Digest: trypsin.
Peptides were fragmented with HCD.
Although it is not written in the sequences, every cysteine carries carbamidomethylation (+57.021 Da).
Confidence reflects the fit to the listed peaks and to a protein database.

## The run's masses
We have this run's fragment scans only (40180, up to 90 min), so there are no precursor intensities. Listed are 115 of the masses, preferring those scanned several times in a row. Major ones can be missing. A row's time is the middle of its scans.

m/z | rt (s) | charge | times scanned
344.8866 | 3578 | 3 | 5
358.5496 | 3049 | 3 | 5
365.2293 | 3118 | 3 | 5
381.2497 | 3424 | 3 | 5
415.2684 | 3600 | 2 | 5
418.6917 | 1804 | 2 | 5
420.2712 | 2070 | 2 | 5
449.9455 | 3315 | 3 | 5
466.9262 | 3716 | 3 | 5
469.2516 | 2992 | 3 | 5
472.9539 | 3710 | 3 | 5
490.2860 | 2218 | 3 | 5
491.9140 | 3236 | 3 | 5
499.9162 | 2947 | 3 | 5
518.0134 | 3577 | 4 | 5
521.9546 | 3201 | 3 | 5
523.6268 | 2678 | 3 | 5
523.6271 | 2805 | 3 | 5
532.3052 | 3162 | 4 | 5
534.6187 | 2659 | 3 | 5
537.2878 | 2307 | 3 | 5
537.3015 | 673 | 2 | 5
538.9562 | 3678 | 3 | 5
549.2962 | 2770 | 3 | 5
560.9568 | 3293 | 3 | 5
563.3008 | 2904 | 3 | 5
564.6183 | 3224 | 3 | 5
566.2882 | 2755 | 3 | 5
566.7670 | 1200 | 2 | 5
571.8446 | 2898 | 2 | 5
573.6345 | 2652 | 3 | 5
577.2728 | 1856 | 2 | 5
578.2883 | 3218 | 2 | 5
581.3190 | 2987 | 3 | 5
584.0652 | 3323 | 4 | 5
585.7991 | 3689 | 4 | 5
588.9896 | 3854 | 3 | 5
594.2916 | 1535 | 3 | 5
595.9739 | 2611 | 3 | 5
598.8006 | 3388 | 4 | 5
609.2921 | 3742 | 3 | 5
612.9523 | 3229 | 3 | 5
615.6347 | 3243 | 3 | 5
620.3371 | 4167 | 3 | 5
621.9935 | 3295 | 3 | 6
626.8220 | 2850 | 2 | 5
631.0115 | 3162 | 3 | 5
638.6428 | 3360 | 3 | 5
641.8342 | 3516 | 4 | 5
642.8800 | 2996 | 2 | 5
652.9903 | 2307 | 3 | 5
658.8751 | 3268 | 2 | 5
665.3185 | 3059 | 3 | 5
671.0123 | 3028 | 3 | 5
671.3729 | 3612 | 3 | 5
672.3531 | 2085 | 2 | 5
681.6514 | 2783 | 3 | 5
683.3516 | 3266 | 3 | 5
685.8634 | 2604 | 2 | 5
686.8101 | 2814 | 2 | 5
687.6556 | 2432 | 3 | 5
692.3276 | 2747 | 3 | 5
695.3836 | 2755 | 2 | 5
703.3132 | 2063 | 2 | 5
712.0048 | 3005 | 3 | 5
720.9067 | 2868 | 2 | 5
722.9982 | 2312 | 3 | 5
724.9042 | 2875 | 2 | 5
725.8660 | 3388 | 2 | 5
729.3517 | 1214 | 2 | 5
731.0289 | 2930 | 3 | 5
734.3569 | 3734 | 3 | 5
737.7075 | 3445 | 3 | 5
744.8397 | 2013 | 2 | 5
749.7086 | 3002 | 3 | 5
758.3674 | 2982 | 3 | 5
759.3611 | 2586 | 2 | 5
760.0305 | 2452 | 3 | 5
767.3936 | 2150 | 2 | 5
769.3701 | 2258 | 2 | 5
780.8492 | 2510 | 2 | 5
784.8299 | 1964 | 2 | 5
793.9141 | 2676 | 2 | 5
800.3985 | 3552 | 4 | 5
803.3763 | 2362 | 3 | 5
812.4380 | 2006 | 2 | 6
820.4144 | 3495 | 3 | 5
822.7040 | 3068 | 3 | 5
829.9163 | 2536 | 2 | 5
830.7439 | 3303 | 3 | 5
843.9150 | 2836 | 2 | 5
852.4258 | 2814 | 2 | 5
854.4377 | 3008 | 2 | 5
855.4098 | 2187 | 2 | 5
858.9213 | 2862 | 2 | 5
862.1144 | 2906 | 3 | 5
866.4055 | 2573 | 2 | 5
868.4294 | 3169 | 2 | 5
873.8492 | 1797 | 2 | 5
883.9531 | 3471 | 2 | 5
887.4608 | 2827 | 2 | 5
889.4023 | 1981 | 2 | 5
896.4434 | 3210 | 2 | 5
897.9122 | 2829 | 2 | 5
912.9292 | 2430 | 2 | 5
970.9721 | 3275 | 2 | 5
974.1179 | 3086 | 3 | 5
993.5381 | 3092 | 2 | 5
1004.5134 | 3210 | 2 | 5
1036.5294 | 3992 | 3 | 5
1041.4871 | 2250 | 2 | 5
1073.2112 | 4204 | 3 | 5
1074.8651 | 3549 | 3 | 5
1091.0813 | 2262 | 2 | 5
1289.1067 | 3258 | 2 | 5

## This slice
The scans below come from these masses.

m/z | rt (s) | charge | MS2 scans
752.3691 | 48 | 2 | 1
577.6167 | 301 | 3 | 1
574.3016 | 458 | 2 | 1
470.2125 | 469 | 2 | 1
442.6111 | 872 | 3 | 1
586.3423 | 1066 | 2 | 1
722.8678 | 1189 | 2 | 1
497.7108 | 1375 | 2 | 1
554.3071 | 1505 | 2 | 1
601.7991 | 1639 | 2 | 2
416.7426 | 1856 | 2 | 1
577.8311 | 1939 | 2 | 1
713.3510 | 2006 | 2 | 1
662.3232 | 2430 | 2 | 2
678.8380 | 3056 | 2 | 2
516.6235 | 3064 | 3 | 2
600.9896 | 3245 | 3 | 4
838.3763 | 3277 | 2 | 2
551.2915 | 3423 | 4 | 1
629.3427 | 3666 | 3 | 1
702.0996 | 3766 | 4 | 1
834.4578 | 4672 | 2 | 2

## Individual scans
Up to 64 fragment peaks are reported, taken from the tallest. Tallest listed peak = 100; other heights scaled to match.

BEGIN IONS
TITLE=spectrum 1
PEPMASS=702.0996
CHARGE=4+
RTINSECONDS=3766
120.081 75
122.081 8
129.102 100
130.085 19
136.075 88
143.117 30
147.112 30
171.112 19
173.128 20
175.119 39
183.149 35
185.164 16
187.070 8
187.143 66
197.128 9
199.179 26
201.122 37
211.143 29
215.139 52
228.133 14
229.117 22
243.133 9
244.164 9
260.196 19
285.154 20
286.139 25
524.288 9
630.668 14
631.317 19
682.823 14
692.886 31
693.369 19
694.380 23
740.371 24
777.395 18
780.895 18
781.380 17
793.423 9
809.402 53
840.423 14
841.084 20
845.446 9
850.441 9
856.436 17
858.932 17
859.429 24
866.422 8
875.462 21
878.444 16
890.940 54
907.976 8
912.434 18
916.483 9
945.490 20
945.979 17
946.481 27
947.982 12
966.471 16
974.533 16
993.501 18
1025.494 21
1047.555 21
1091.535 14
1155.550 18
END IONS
Proposed sequence: IGDPLEADTLYGPVHSEM[Oxidation]AVDIYKR - 90%
Assignments:
136.08 immonium Y
143.12 a2+
171.11 b2+
175.12 y1+
286.14 b3+
682.82 y11++
694.38 y5+
780.90 y13++
809.40 y14++
858.93 y15-CH4SO++
859.43 y15-CH4SO++ iso1
890.94 y15++
912.43 b9+
993.50 y8-H2O+
1155.55 y20++

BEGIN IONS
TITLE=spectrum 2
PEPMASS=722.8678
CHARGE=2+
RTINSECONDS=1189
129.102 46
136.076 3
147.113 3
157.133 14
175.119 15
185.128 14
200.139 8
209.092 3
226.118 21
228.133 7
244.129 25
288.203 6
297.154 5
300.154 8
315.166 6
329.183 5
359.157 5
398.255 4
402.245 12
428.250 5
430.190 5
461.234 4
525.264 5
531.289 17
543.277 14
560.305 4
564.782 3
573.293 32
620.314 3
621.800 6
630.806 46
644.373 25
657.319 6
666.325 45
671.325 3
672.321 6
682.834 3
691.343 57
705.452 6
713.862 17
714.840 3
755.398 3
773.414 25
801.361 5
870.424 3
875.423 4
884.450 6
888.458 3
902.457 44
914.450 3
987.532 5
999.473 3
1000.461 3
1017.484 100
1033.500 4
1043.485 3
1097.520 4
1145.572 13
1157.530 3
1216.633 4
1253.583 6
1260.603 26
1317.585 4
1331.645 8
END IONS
Proposed sequence: IADKDEELENLR - 99%
Assignments:
157.13 a2+
175.12 y1+
185.13 b2+
200.14 int NL-CO
228.13 int NL
244.13 int DK
288.20 y2+
300.15 b3+
315.17 int ADK
359.16 int DKD
402.25 y3+
428.25 b4+
430.19 int ADKD
525.26 b5-H2O+
531.29 y4+
543.28 b5+
564.78 y9-NH3++
573.29 y9++
621.80 y10-H2O++
630.81 y10++
644.37 y5+
657.32 y11-H2O++
666.33 y11++
672.32 b6+
713.86 precursor-H2O++
755.40 y6-H2O+
773.41 y6+
801.36 b7+
884.45 y7-H2O+
902.46 y7+
914.45 b8+
999.47 y8-H2O+
1000.46 y8-NH3+
1017.48 y8+
1043.49 b9+
1145.57 y9+
1157.53 b10+
1253.58 b11-NH3+
1260.60 y10+
1331.65 y11+

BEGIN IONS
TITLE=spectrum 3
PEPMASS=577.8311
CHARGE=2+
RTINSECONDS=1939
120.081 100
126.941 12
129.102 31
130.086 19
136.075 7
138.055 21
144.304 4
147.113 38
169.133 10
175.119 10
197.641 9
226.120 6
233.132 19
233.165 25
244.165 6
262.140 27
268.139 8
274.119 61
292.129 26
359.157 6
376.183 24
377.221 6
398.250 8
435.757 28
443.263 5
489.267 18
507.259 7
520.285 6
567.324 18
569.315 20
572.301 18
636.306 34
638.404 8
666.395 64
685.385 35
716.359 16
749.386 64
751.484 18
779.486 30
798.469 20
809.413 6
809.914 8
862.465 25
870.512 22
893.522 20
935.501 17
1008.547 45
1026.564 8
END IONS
Proposed sequence: [Gln->pyro-Glu]-QRVSLVLNDK - 99%
Assignments:
129.10 y1-H2O+
130.09 y1-NH3+
147.11 y1+
262.14 y2+
268.14 b2+
359.16 y3-NH3+
376.18 y3+
489.27 y4+
567.32 b5+
569.32 precursor-NH3++
666.40 b6+
893.52 b8+
1008.55 b9+

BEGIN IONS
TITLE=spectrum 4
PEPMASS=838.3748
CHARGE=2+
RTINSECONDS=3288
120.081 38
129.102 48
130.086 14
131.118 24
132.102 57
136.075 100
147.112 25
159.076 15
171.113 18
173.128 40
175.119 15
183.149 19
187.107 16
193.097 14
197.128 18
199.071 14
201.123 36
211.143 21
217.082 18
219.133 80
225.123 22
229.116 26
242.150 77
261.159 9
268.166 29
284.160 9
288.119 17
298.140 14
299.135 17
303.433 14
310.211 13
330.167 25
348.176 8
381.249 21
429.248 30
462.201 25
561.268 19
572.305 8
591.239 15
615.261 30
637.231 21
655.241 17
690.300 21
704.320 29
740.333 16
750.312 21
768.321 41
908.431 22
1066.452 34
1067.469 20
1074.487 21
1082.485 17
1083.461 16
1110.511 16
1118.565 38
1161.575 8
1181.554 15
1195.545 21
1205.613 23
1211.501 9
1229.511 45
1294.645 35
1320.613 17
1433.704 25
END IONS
Proposed sequence: TGEYGM[Oxidation]LPSNYVESI - 90%
Assignments:
132.10 y1+
136.08 immonium Y
159.08 b2+
201.12 y2-H2O+
219.13 y2+
288.12 b3+
299.14 int PSN
330.17 y3-H2O+
348.18 y3+
462.20 int PSNY
561.27 int PSNYV
591.24 b6-CH4SO+
637.23 b6-H2O+
655.24 b6+
704.32 b7-CH4SO+
750.31 b7-H2O+
768.32 b7+
908.43 y8+
1066.45 b10+
1161.58 y11-CH4SO+
1211.50 b11-H2O+
1229.51 b11+
Apparently also in the isolation window: LPVALASM[Oxidation]NVFSPQGK/2 at m/z 837.95, with y1+ 147.11, b2+ 211.14, b3+ 310.21, b4+ 381.25, y4+ 429.25, y11+ 1181.55, y12+ 1294.65

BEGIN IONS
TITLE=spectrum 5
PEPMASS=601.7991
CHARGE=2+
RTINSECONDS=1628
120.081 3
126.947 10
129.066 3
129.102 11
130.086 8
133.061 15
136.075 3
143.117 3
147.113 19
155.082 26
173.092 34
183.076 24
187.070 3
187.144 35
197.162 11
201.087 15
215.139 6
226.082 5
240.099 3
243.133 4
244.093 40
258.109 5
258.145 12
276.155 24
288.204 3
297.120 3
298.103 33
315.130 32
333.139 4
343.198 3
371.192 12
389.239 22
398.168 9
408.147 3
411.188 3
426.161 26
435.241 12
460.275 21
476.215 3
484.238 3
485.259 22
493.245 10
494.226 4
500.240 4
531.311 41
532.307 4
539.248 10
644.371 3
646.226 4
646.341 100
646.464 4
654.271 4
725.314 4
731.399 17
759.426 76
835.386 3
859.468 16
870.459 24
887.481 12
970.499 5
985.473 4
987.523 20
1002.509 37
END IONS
Proposed sequence: EADQLDAALEK - 99%
Assignments:
129.10 y1-H2O+
130.09 y1-NH3+
147.11 y1+
173.09 a2+
183.08 b2-H2O+
187.07 int AD
201.09 b2+
215.14 int LE-CO
243.13 int LE
244.09 int DQ
258.11 int DAA
258.15 y2-H2O+
276.16 y2+
298.10 b3-H2O+
315.13 int ADQ
371.19 int LDAA
389.24 y3+
426.16 b4-H2O+
435.24 y8-H2O++
460.28 y4+
493.25 y9-NH3++
531.31 y5+
539.25 b5-H2O+
646.34 y6+
654.27 b6-H2O+
725.31 b7-H2O+
759.43 y7+
870.46 y8-NH3+
887.48 y8+
985.47 y9-NH3+
1002.51 y9+

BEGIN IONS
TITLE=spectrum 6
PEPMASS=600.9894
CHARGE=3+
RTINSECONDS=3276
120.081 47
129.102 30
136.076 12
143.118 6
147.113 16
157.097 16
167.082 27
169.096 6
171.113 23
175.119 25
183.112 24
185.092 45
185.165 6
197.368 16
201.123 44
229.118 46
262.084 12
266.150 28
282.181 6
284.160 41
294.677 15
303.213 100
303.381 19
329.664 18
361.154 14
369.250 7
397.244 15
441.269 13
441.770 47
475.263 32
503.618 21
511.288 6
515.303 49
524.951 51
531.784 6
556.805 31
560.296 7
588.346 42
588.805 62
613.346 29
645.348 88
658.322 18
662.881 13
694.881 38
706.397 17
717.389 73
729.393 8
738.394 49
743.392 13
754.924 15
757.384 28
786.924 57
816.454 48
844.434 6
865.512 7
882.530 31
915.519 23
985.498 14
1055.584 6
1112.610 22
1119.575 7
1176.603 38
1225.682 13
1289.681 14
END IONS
Proposed sequence: IDPSVIGGM[Oxidation]VVEIGDKR - 99%
Assignments:
143.12 int IG-CO
157.10 int PS-CO
167.08 int PS-H2O
171.11 int IG
175.12 y1+
185.09 int PS
201.12 a2+
229.12 b2+
262.08 int GGM[Oxidation]
266.15 int PSV-H2O
284.16 int PSV
294.68 y5++
303.21 y2+
361.15 int GGM[Oxidation]V
397.24 int PSVI
441.27 int VVEI
475.26 y4+
511.29 int PSVIGG
524.95 y15+++
531.78 y9++
556.81 y11-CH4SO++
560.30 y10++
588.35 y5+
588.81 y11++
613.35 y12-CH4SO++
645.35 y12++
662.88 y13-CH4SO++
694.88 y13++
706.40 y14-CH4SO++
717.39 y6+
729.39 y14-H2O++
738.39 y14++
754.92 y15-CH4SO++
786.92 y15++
816.45 y7+
844.43 y16++
915.52 y8+
985.50 b10+
1055.58 y10-CH4SO+
1112.61 y11-CH4SO+
1119.58 y10+
1176.60 y11+
1225.68 y12-CH4SO+
1289.68 y12+

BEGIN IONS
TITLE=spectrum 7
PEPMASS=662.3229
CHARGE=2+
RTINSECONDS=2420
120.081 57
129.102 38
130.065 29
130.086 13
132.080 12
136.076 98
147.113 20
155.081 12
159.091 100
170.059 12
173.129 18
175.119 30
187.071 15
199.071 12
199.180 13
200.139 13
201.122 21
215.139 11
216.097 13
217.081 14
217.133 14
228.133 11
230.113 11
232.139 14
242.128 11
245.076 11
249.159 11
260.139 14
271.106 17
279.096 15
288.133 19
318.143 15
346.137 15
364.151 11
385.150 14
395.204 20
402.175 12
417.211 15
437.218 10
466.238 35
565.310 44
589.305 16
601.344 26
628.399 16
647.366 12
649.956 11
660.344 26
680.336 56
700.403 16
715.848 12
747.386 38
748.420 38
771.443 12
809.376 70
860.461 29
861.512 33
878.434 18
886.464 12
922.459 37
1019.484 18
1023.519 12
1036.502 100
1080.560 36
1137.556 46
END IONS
Proposed sequence: WTNLEDVAGYR - 99%
Assignments:
136.08 immonium Y
159.09 immonium W
175.12 y1+
200.14 int NL-CO
216.10 int TN
217.08 int ED-CO
228.13 int NL
245.08 int ED
260.14 a2+
288.13 b2+
385.15 b3-NH3+
395.20 y3+
402.18 b3+
466.24 y4+
565.31 y5+
680.34 y6+
809.38 y7+
922.46 y8+
1019.48 y9-NH3+
1036.50 y9+
1137.56 y10+

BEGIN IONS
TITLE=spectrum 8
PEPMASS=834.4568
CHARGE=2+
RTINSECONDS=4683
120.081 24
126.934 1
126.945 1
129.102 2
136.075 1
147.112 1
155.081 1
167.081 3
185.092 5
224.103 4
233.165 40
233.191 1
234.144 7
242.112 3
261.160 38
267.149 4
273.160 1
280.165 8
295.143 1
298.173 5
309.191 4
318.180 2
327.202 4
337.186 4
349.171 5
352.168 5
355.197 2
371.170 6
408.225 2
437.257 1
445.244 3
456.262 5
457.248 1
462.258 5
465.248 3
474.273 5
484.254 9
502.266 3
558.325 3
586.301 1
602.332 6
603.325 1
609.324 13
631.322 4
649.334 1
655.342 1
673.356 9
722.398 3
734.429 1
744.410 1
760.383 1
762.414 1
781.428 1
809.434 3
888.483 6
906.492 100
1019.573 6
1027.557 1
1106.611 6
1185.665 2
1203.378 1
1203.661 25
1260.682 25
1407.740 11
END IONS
Proposed sequence: IFFGPSIPSIFLDSK - 99%
Assignments:
120.08 immonium F
129.10 y1-H2O+
147.11 y1+
155.08 int GP
167.08 int PS-H2O
185.09 int PS
224.10 int GPS-H2O
233.17 a2+
234.14 y2+
242.11 int GPS
261.16 b2+
267.15 int FF-CO
280.17 int PSI-H2O
295.14 int FF
298.17 int PSI
349.17 y3+
352.17 int FFG
355.20 int GPSI
408.23 b3+
437.26 a4+
445.24 int PSIF
462.26 y4+
465.25 b4+
558.33 int PSIFL
602.33 y11++
609.32 y5+
631.32 b6-H2O+
649.33 b6+
673.36 int PSIFLD
722.40 y6+
744.41 b7-H2O+
762.41 b7+
809.43 y7+
888.48 y8-H2O+
906.49 y8+
1019.57 y9+
1106.61 y10+
1203.66 y11+
1260.68 y12+
1407.74 y13+

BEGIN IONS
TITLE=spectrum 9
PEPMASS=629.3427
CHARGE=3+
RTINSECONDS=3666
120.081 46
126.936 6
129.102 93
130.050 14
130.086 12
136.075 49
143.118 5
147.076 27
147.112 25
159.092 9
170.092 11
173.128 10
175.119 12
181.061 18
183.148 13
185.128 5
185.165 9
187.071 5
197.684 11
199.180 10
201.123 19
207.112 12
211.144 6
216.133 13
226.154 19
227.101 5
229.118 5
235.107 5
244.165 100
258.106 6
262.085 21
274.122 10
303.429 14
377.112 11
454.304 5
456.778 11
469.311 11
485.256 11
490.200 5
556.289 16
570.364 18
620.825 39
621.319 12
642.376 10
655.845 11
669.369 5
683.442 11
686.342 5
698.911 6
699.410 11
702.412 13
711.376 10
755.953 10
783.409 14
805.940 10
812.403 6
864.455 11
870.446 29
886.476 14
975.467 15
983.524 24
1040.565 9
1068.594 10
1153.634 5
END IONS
Proposed sequence: NM[Oxidation]DLLSKGEAQLAAAIPK - 99%
Assignments:
129.10 y1-H2O+
130.09 y1-NH3+
147.11 y1+
226.15 y2-H2O+
244.17 y2+
258.11 int GEA
262.09 b2+
377.11 b3+
490.20 b4+
570.36 y6+
642.38 y13++
683.44 y7+
698.91 y14++
870.45 b17++
886.48 y17++
1068.59 y11+

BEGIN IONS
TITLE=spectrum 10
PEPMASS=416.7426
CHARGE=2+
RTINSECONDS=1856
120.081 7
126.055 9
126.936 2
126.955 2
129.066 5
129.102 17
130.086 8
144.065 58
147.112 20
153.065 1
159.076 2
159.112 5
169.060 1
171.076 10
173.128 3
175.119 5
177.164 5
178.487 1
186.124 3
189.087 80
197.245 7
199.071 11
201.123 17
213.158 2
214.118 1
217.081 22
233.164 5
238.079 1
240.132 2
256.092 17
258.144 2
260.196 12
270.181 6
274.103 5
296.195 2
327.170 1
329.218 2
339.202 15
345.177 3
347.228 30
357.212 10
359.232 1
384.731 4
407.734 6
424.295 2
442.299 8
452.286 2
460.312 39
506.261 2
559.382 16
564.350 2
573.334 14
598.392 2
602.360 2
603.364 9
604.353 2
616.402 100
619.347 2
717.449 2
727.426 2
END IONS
Proposed sequence: DTGVLSLK - 99%
Assignments:
129.10 y1-H2O+
130.09 y1-NH3+
147.11 y1+
159.08 int TG
173.13 int LS-CO
189.09 a2+
199.07 b2-H2O+
201.12 int LS
213.16 int VL
217.08 b2+
240.13 int TGV-H2O
256.09 b3-H2O+
258.14 int TGV
260.20 y2+
270.18 int GVL
274.10 b3+
329.22 y3-H2O+
347.23 y3+
357.21 int GVLS
359.23 y7++
407.73 precursor-H2O++
442.30 y4-H2O+
460.31 y4+
559.38 y5+
598.39 y6-H2O+
616.40 y6+
717.45 y7+

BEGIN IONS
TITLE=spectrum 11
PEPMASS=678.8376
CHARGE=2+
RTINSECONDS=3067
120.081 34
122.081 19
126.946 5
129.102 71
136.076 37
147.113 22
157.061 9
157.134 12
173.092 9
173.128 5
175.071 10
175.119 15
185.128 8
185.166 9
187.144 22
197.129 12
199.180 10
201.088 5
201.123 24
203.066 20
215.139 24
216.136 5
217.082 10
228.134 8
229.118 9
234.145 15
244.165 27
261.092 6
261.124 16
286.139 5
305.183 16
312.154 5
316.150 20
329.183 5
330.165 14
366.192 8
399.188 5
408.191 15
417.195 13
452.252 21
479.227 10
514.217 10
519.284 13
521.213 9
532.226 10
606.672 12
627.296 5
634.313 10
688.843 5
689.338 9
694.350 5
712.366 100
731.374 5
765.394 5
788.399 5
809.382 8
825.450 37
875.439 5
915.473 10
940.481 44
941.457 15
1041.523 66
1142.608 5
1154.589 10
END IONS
Proposed sequence: SDITDLPYFASK - 99%
Assignments:
120.08 immonium F
129.10 y1-H2O+
136.08 immonium Y
147.11 y1+
175.07 a2+
187.14 int IT-CO
197.13 int IT-H2O
201.12 int DI-CO
203.07 b2+
215.14 int IT
216.14 y2-H2O+
217.08 int TD
229.12 int DI
234.15 y2+
261.12 int PY
305.18 y3+
312.15 int DIT-H2O
316.15 b3+
330.17 int DIT
399.19 b4-H2O+
408.19 int PYF
417.20 b4+
452.25 y4+
479.23 int PYFA
514.22 b5-H2O+
532.23 b5+
627.30 b6-H2O+
694.35 y6-H2O+
712.37 y6+
825.45 y7+
940.48 y8+
1041.52 y9+

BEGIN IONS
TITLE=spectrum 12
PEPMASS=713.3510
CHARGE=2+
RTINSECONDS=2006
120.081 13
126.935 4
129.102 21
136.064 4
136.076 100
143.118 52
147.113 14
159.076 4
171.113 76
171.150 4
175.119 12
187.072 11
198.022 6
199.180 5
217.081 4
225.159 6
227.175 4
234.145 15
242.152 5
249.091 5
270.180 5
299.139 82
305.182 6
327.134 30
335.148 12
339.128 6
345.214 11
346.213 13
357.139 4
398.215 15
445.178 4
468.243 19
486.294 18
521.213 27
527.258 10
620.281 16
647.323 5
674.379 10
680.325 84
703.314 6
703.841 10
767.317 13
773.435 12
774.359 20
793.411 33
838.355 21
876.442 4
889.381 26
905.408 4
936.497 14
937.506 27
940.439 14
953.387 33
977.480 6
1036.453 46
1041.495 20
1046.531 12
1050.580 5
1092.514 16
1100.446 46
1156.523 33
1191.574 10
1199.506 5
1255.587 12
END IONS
Proposed sequence: AVVDTM[Oxidation]LPDYASK - 99%
Assignments:
129.10 y1-H2O+
136.08 immonium Y
143.12 a2+
147.11 y1+
159.08 int AS
171.11 b2+
217.08 int DT
234.15 y2+
249.09 int TM[Oxidation]
270.18 b3+
305.18 y3+
468.24 y4+
680.33 y6+
793.41 y7+
876.44 y8-CH4SO+
940.44 y8+
1041.50 y9+
1092.51 y10-CH4SO+
1156.52 y10+
1255.59 y11+

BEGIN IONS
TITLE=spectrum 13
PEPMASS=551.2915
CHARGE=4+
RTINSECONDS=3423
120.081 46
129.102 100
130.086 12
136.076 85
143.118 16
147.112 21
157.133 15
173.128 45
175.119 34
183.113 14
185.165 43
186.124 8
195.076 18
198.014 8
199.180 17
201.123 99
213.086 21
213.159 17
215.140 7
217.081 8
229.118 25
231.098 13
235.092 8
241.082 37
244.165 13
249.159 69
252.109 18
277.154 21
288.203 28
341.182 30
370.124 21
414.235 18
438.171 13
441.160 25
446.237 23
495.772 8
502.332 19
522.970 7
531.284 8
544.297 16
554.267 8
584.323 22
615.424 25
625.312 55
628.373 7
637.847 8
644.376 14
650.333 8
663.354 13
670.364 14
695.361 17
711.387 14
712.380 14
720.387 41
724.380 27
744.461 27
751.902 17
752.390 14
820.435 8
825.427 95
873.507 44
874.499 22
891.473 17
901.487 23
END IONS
Proposed sequence: EEEAIKLDGLNVAQM[Oxidation]KELR - 99%
Assignments:
175.12 y1+
231.10 a2+
241.08 b2-H2O+
288.20 y2+
370.12 b3-H2O+
441.16 b4-H2O+
446.24 y7++
495.77 y8++
544.30 y14+++
628.37 y5-CH4SO+
637.85 y11++
695.36 y12++
751.90 y13++
820.44 y6+
891.47 y7+

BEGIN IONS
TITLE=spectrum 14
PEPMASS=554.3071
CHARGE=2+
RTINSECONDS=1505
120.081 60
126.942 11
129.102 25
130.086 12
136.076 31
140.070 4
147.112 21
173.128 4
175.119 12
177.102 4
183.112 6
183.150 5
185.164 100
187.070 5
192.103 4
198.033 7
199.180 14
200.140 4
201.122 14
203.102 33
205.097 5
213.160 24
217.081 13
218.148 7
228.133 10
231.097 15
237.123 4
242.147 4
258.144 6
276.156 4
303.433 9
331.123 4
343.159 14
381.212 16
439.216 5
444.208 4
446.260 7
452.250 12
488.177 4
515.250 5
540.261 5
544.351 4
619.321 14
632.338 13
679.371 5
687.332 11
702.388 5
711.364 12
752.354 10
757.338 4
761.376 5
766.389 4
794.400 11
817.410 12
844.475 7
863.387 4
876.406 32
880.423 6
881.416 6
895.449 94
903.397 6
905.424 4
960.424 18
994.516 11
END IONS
Proposed sequence: IVTDNLAYAK - 98%
Assignments:
129.10 y1-H2O+
130.09 y1-NH3+
136.08 immonium Y
147.11 y1+
185.16 a2+
200.14 y2-H2O+
201.12 y2-NH3+
213.16 b2+
217.08 int TD
218.15 y2+
228.13 int NL
331.12 int TDN
343.16 int DNL
381.21 y3+
444.21 int TDNL
452.25 y4+
679.37 y6+
794.40 y7+
895.45 y8+
994.52 y9+

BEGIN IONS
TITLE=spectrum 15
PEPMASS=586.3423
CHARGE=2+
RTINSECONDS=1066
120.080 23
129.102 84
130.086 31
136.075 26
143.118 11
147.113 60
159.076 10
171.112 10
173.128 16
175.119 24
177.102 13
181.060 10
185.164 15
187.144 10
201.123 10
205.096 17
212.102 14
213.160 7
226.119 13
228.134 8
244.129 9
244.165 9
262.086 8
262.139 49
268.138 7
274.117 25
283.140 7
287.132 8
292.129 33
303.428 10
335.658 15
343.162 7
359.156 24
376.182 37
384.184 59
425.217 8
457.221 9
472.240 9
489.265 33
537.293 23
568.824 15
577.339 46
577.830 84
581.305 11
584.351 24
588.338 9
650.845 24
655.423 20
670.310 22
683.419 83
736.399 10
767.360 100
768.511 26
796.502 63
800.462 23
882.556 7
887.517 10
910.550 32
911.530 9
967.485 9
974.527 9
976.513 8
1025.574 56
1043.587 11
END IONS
Compared with scan 3, the neutral mass is about 17.02 Da heavier. Recurring here: that scan's y1+, y2+, y3+ and y4+. Shifted by that mass: scan 3's b5+ to 584.35, b6+ to 683.42, b8+ to 910.55, b9+ to 1025.57.
Proposed sequence: QRVSLVLNDK - 99%
Assignments:
129.10 y1-H2O+
130.09 y1-NH3+
147.11 y1+
173.13 int SL-CO
185.16 int LV-CO
201.12 int SL
213.16 int LV
228.13 int LN
244.13 y2-H2O+
262.14 y2+
268.14 b2-NH3+
343.16 int LND
359.16 y3-NH3+
376.18 y3+
472.24 y4-NH3+
489.27 y4+
577.34 precursor-H2O++
577.83 precursor-NH3++
584.35 b5+
588.34 y5+
655.42 a6+
683.42 b6+
768.51 a7+
796.50 b7+
882.56 a8+
887.52 y8+
910.55 b8+
1025.57 b9+

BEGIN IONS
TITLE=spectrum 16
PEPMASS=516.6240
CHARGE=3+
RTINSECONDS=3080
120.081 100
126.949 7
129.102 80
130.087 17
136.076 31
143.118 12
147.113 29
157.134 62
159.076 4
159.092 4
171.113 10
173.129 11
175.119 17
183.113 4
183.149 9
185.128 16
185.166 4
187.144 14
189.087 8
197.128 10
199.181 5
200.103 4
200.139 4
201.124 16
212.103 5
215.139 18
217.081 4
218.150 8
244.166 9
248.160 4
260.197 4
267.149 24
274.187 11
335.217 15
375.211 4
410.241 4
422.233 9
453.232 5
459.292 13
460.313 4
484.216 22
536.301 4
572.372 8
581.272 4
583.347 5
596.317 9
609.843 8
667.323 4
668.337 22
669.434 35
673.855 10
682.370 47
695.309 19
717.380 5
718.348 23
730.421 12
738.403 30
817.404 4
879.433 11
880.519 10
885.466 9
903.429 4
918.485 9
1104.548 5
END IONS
Proposed sequence: AIPRDDPNPLAQLK - 99%
Assignments:
129.10 y1-H2O+
130.09 y1-NH3+
147.11 y1+
157.13 a2+
185.13 b2+
260.20 y2+
335.22 y6++
410.24 int PLAQ
459.29 y4+
484.22 int PRDD
572.37 y5+
581.27 int PRDDP
668.34 b6+
669.43 y6+
673.86 y12-NH3++
682.37 y12++
695.31 int PRDDPN
879.43 b8+
880.52 y8+

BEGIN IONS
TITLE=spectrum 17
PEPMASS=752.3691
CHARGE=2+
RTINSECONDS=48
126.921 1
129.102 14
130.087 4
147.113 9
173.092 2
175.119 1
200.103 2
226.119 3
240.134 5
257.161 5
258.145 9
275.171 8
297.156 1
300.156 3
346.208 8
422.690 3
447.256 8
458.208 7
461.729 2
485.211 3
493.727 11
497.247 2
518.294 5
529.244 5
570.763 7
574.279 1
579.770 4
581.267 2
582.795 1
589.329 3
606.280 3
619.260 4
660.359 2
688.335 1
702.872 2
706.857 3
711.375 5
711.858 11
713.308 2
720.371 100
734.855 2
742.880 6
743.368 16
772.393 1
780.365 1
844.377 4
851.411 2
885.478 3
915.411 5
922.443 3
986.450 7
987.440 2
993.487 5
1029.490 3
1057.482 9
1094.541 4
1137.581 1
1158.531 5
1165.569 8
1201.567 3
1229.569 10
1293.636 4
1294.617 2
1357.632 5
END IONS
Proposed sequence: RGM[Oxidation]GNSPQAAATAQK - 99%
Assignments:
129.10 y1-H2O+
130.09 y1-NH3+
147.11 y1+
173.09 int AT
200.10 int QA
226.12 int PQ
257.16 y2-H2O+
258.15 y2-NH3+
275.17 y2+
297.16 int PQA
346.21 y3+
422.69 b8++
447.26 y4+
458.21 b9++
485.21 b10-NH3++
493.73 b10++
518.29 y5+
529.24 b11++
570.76 b12-H2O++
579.77 b12++
589.33 y6+
606.28 b13-H2O++
619.26 b6+
720.37 precursor-CH4SO++
743.37 precursor-H2O++
844.38 b8+
851.41 b9-CH4SO+
885.48 y9+
915.41 b9+
922.44 b10-CH4SO+
986.45 b10+
993.49 b11-CH4SO+
1029.49 a11+
1057.48 b11+
1158.53 b12+
1165.57 b13-CH4SO+
1201.57 a13+
1229.57 b13+
1293.64 b14-CH4SO+
1357.63 b14+

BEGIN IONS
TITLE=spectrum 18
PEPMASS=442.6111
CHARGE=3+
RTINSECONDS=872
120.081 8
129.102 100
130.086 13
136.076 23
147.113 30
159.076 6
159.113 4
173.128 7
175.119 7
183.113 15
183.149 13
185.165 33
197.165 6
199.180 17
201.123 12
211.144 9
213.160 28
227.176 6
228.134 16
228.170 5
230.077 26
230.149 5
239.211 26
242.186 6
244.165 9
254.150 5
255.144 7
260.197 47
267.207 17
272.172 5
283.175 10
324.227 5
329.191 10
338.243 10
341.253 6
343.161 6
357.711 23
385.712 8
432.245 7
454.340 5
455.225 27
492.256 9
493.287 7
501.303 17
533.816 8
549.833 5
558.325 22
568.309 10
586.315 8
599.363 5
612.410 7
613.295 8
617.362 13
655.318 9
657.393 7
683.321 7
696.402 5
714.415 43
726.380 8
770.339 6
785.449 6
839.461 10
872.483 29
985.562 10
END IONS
Proposed sequence: KVIISAPGKGDLK - 99%
Assignments:
129.10 y1-H2O+
130.09 y1-NH3+
147.11 y1+
211.14 b2-NH3+
228.17 b2+
242.19 y2-H2O+
260.20 y2+
283.18 int PGK
324.23 b3-NH3+
329.19 y10+++
341.25 b3+
357.71 y7++
432.25 y4+
454.34 b4+
455.23 int PGKGD
493.29 y10++
533.82 b11++
549.83 y11++
568.31 int PGKGDL
599.36 y12++
612.41 b6+
617.36 y6+
696.40 y7-H2O+
714.42 y7+
785.45 y8+
872.48 y9+
985.56 y10+

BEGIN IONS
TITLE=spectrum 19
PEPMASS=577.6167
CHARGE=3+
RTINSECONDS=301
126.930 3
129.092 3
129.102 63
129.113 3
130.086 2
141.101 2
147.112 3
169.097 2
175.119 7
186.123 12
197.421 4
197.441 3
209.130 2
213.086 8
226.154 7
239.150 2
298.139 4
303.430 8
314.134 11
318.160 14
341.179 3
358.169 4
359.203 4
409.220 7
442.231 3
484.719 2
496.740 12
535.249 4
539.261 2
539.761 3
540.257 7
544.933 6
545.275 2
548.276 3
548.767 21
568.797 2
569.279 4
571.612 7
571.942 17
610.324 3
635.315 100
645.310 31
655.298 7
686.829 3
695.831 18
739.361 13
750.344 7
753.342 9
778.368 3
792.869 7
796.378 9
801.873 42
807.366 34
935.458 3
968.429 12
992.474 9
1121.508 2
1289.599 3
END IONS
Proposed sequence: KPDTPAEGKGDPEYAR - 99%
Assignments:
129.11 immonium R
141.10 int PA-CO
169.10 int PA
175.12 y1+
186.12 int GK
209.13 b2-NH3+
213.09 int PD
226.15 b2+
298.14 int PAE
314.13 int PDT
318.16 y5++
341.18 b3+
358.17 int GKGD
409.22 y3+
442.23 b4+
496.74 y9++
539.76 b11-H2O++
540.26 b11-NH3++
548.77 b11++
571.61 precursor-H2O+++
571.94 precursor-NH3+++
610.32 b6+
635.32 y5+
645.31 y12++
686.83 y13-H2O++
695.83 y13++
739.36 b7+
750.34 y6+
753.34 y14++
778.37 b8-H2O+
792.87 y15-H2O++
796.38 b8+
801.87 y15++
807.37 y7+
935.46 y8+
992.47 y9+
1121.51 y10+
1289.60 y12+

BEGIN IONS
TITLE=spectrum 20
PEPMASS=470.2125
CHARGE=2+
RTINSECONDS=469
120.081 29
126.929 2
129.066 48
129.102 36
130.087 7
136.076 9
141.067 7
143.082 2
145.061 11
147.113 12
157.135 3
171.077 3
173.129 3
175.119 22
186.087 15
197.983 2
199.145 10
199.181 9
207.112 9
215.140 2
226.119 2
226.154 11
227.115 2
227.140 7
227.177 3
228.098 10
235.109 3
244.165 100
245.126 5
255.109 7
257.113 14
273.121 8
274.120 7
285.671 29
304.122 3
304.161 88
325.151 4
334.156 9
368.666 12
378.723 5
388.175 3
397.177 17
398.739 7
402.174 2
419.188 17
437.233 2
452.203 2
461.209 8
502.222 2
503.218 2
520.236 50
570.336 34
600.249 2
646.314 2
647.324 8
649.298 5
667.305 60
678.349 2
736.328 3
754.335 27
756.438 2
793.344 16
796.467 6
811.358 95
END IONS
Proposed sequence: GAGSFTDER - 99%
Assignments:
120.08 immonium F
129.07 b2+
145.06 int GS
175.12 y1+
186.09 b3+
207.11 int SF-CO
235.11 int SF
245.13 a4+
255.11 b4-H2O+
273.12 b4+
304.16 y2+
325.15 y5-H2O++
334.16 y5++
368.67 y6-H2O++
397.18 y7-H2O++
402.17 b5-H2O+
419.19 y3+
461.21 precursor-H2O++
502.22 y4-H2O+
520.24 y4+
649.30 y5-H2O+
667.31 y5+
736.33 y6-H2O+
754.34 y6+
793.34 y7-H2O+
811.36 y7+

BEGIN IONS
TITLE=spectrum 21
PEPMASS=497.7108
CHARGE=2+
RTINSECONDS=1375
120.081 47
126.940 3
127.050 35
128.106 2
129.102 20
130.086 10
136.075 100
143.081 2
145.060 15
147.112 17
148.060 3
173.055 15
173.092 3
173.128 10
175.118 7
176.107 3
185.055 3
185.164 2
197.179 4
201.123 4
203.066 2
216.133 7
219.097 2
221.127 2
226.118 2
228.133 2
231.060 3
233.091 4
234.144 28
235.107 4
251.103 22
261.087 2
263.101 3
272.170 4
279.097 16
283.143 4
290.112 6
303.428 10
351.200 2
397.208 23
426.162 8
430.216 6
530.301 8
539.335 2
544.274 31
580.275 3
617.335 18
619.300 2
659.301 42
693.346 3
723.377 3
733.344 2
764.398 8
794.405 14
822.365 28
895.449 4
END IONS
Proposed sequence: GDYDFYSK - 99%
Assignments:
120.08 immonium F
129.10 y1-H2O+
130.09 y1-NH3+
136.08 immonium Y
145.06 a2+
147.11 y1+
173.06 b2+
216.13 y2-H2O+
233.09 int YS-H2O
234.14 y2+
235.11 int DF-CO
251.10 int YS
263.10 int DF
279.10 int DY
397.21 y3+
426.16 int YDF
544.27 y4+
659.30 y5+
822.37 y6+

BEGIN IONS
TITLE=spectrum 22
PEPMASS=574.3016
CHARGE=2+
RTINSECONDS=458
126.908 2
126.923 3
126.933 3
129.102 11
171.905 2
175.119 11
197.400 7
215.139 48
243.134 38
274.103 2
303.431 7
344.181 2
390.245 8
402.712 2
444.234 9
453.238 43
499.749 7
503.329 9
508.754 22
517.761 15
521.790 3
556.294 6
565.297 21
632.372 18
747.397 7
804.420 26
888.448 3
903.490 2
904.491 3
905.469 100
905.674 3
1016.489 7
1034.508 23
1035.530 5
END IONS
Proposed sequence: IETGDELSKR - 99%
Assignments:
175.12 y1+
215.14 a2+
243.13 b2+
274.10 int TGD
344.18 b3+
390.25 y3+
402.71 y7++
444.23 y8-H2O++
453.24 y8++
503.33 y4+
508.75 y9-H2O++
517.76 y9++
565.30 precursor-H2O++
632.37 y5+
747.40 y6+
804.42 y7+
888.45 y8-NH3+
905.47 y8+
1034.51 y9+

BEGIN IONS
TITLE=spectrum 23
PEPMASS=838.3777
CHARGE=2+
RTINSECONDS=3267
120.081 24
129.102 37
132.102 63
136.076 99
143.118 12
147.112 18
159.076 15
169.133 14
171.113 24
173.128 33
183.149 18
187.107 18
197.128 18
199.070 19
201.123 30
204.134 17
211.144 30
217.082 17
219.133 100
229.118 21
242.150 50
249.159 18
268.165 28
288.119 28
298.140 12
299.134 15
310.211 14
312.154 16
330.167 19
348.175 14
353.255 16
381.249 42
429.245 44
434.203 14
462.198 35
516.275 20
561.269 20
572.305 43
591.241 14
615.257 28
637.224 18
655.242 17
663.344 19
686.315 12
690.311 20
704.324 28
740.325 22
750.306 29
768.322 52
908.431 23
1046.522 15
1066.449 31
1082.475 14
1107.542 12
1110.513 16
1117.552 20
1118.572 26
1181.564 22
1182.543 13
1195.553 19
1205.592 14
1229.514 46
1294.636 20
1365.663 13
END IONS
Same precursor as scan 4 and at about the same time. Shared peaks include that scan's b6+, b7+, b10+, b11+, y1+, y2+, y3+ and y8+.
Proposed sequence: TGEYGM[Oxidation]LPSNYVESI - 99%
Assignments:
132.10 y1+
136.08 immonium Y
159.08 b2+
201.12 y2-H2O+
219.13 y2+
288.12 b3+
299.13 int PSN
330.17 y3-H2O+
348.18 y3+
462.20 int PSNY
561.27 int PSNYV
591.24 b6-CH4SO+
637.22 b6-H2O+
655.24 b6+
690.31 int PSNYVE
704.32 b7-CH4SO+
740.33 a7+
750.31 b7-H2O+
768.32 b7+
908.43 y8+
1066.45 b10+
1229.51 b11+
Apparently also in the isolation window: LPVALASM[Oxidation]NVFSPQGK/2 at m/z 837.95, with y1+ 147.11, y2+ 204.13, b2+ 211.14, b3+ 310.21, b4+ 381.25, y4+ 429.25, y5+ 516.28, y6+ 663.34, y11+ 1181.56, y12+ 1294.64

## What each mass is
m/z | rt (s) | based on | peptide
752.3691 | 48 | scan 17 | RGM[Oxidation]GNSPQAAATAQK
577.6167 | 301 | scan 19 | KPDTPAEGKGDPEYAR
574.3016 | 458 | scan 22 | IETGDELSKR
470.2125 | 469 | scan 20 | GAGSFTDER
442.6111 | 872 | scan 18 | KVIISAPGKGDLK
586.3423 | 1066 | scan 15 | QRVSLVLNDK
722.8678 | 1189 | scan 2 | IADKDEELENLR
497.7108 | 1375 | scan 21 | GDYDFYSK
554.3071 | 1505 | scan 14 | IVTDNLAYAK
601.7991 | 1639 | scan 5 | EADQLDAALEK
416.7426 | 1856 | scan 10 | DTGVLSLK
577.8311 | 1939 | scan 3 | [Gln->pyro-Glu]-QRVSLVLNDK
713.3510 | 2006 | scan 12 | AVVDTM[Oxidation]LPDYASK
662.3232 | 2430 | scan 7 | WTNLEDVAGYR
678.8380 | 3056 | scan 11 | SDITDLPYFASK
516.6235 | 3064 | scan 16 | AIPRDDPNPLAQLK
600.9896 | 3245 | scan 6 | IDPSVIGGM[Oxidation]VVEIGDKR
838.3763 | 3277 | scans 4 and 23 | TGEYGM[Oxidation]LPSNYVESI
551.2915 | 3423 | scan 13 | EEEAIKLDGLNVAQM[Oxidation]KELR
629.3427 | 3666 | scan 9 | NM[Oxidation]DLLSKGEAQLAAAIPK
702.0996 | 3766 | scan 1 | IGDPLEADTLYGPVHSEM[Oxidation]AVDIYKR
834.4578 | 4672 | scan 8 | IFFGPSIPSIFLDSK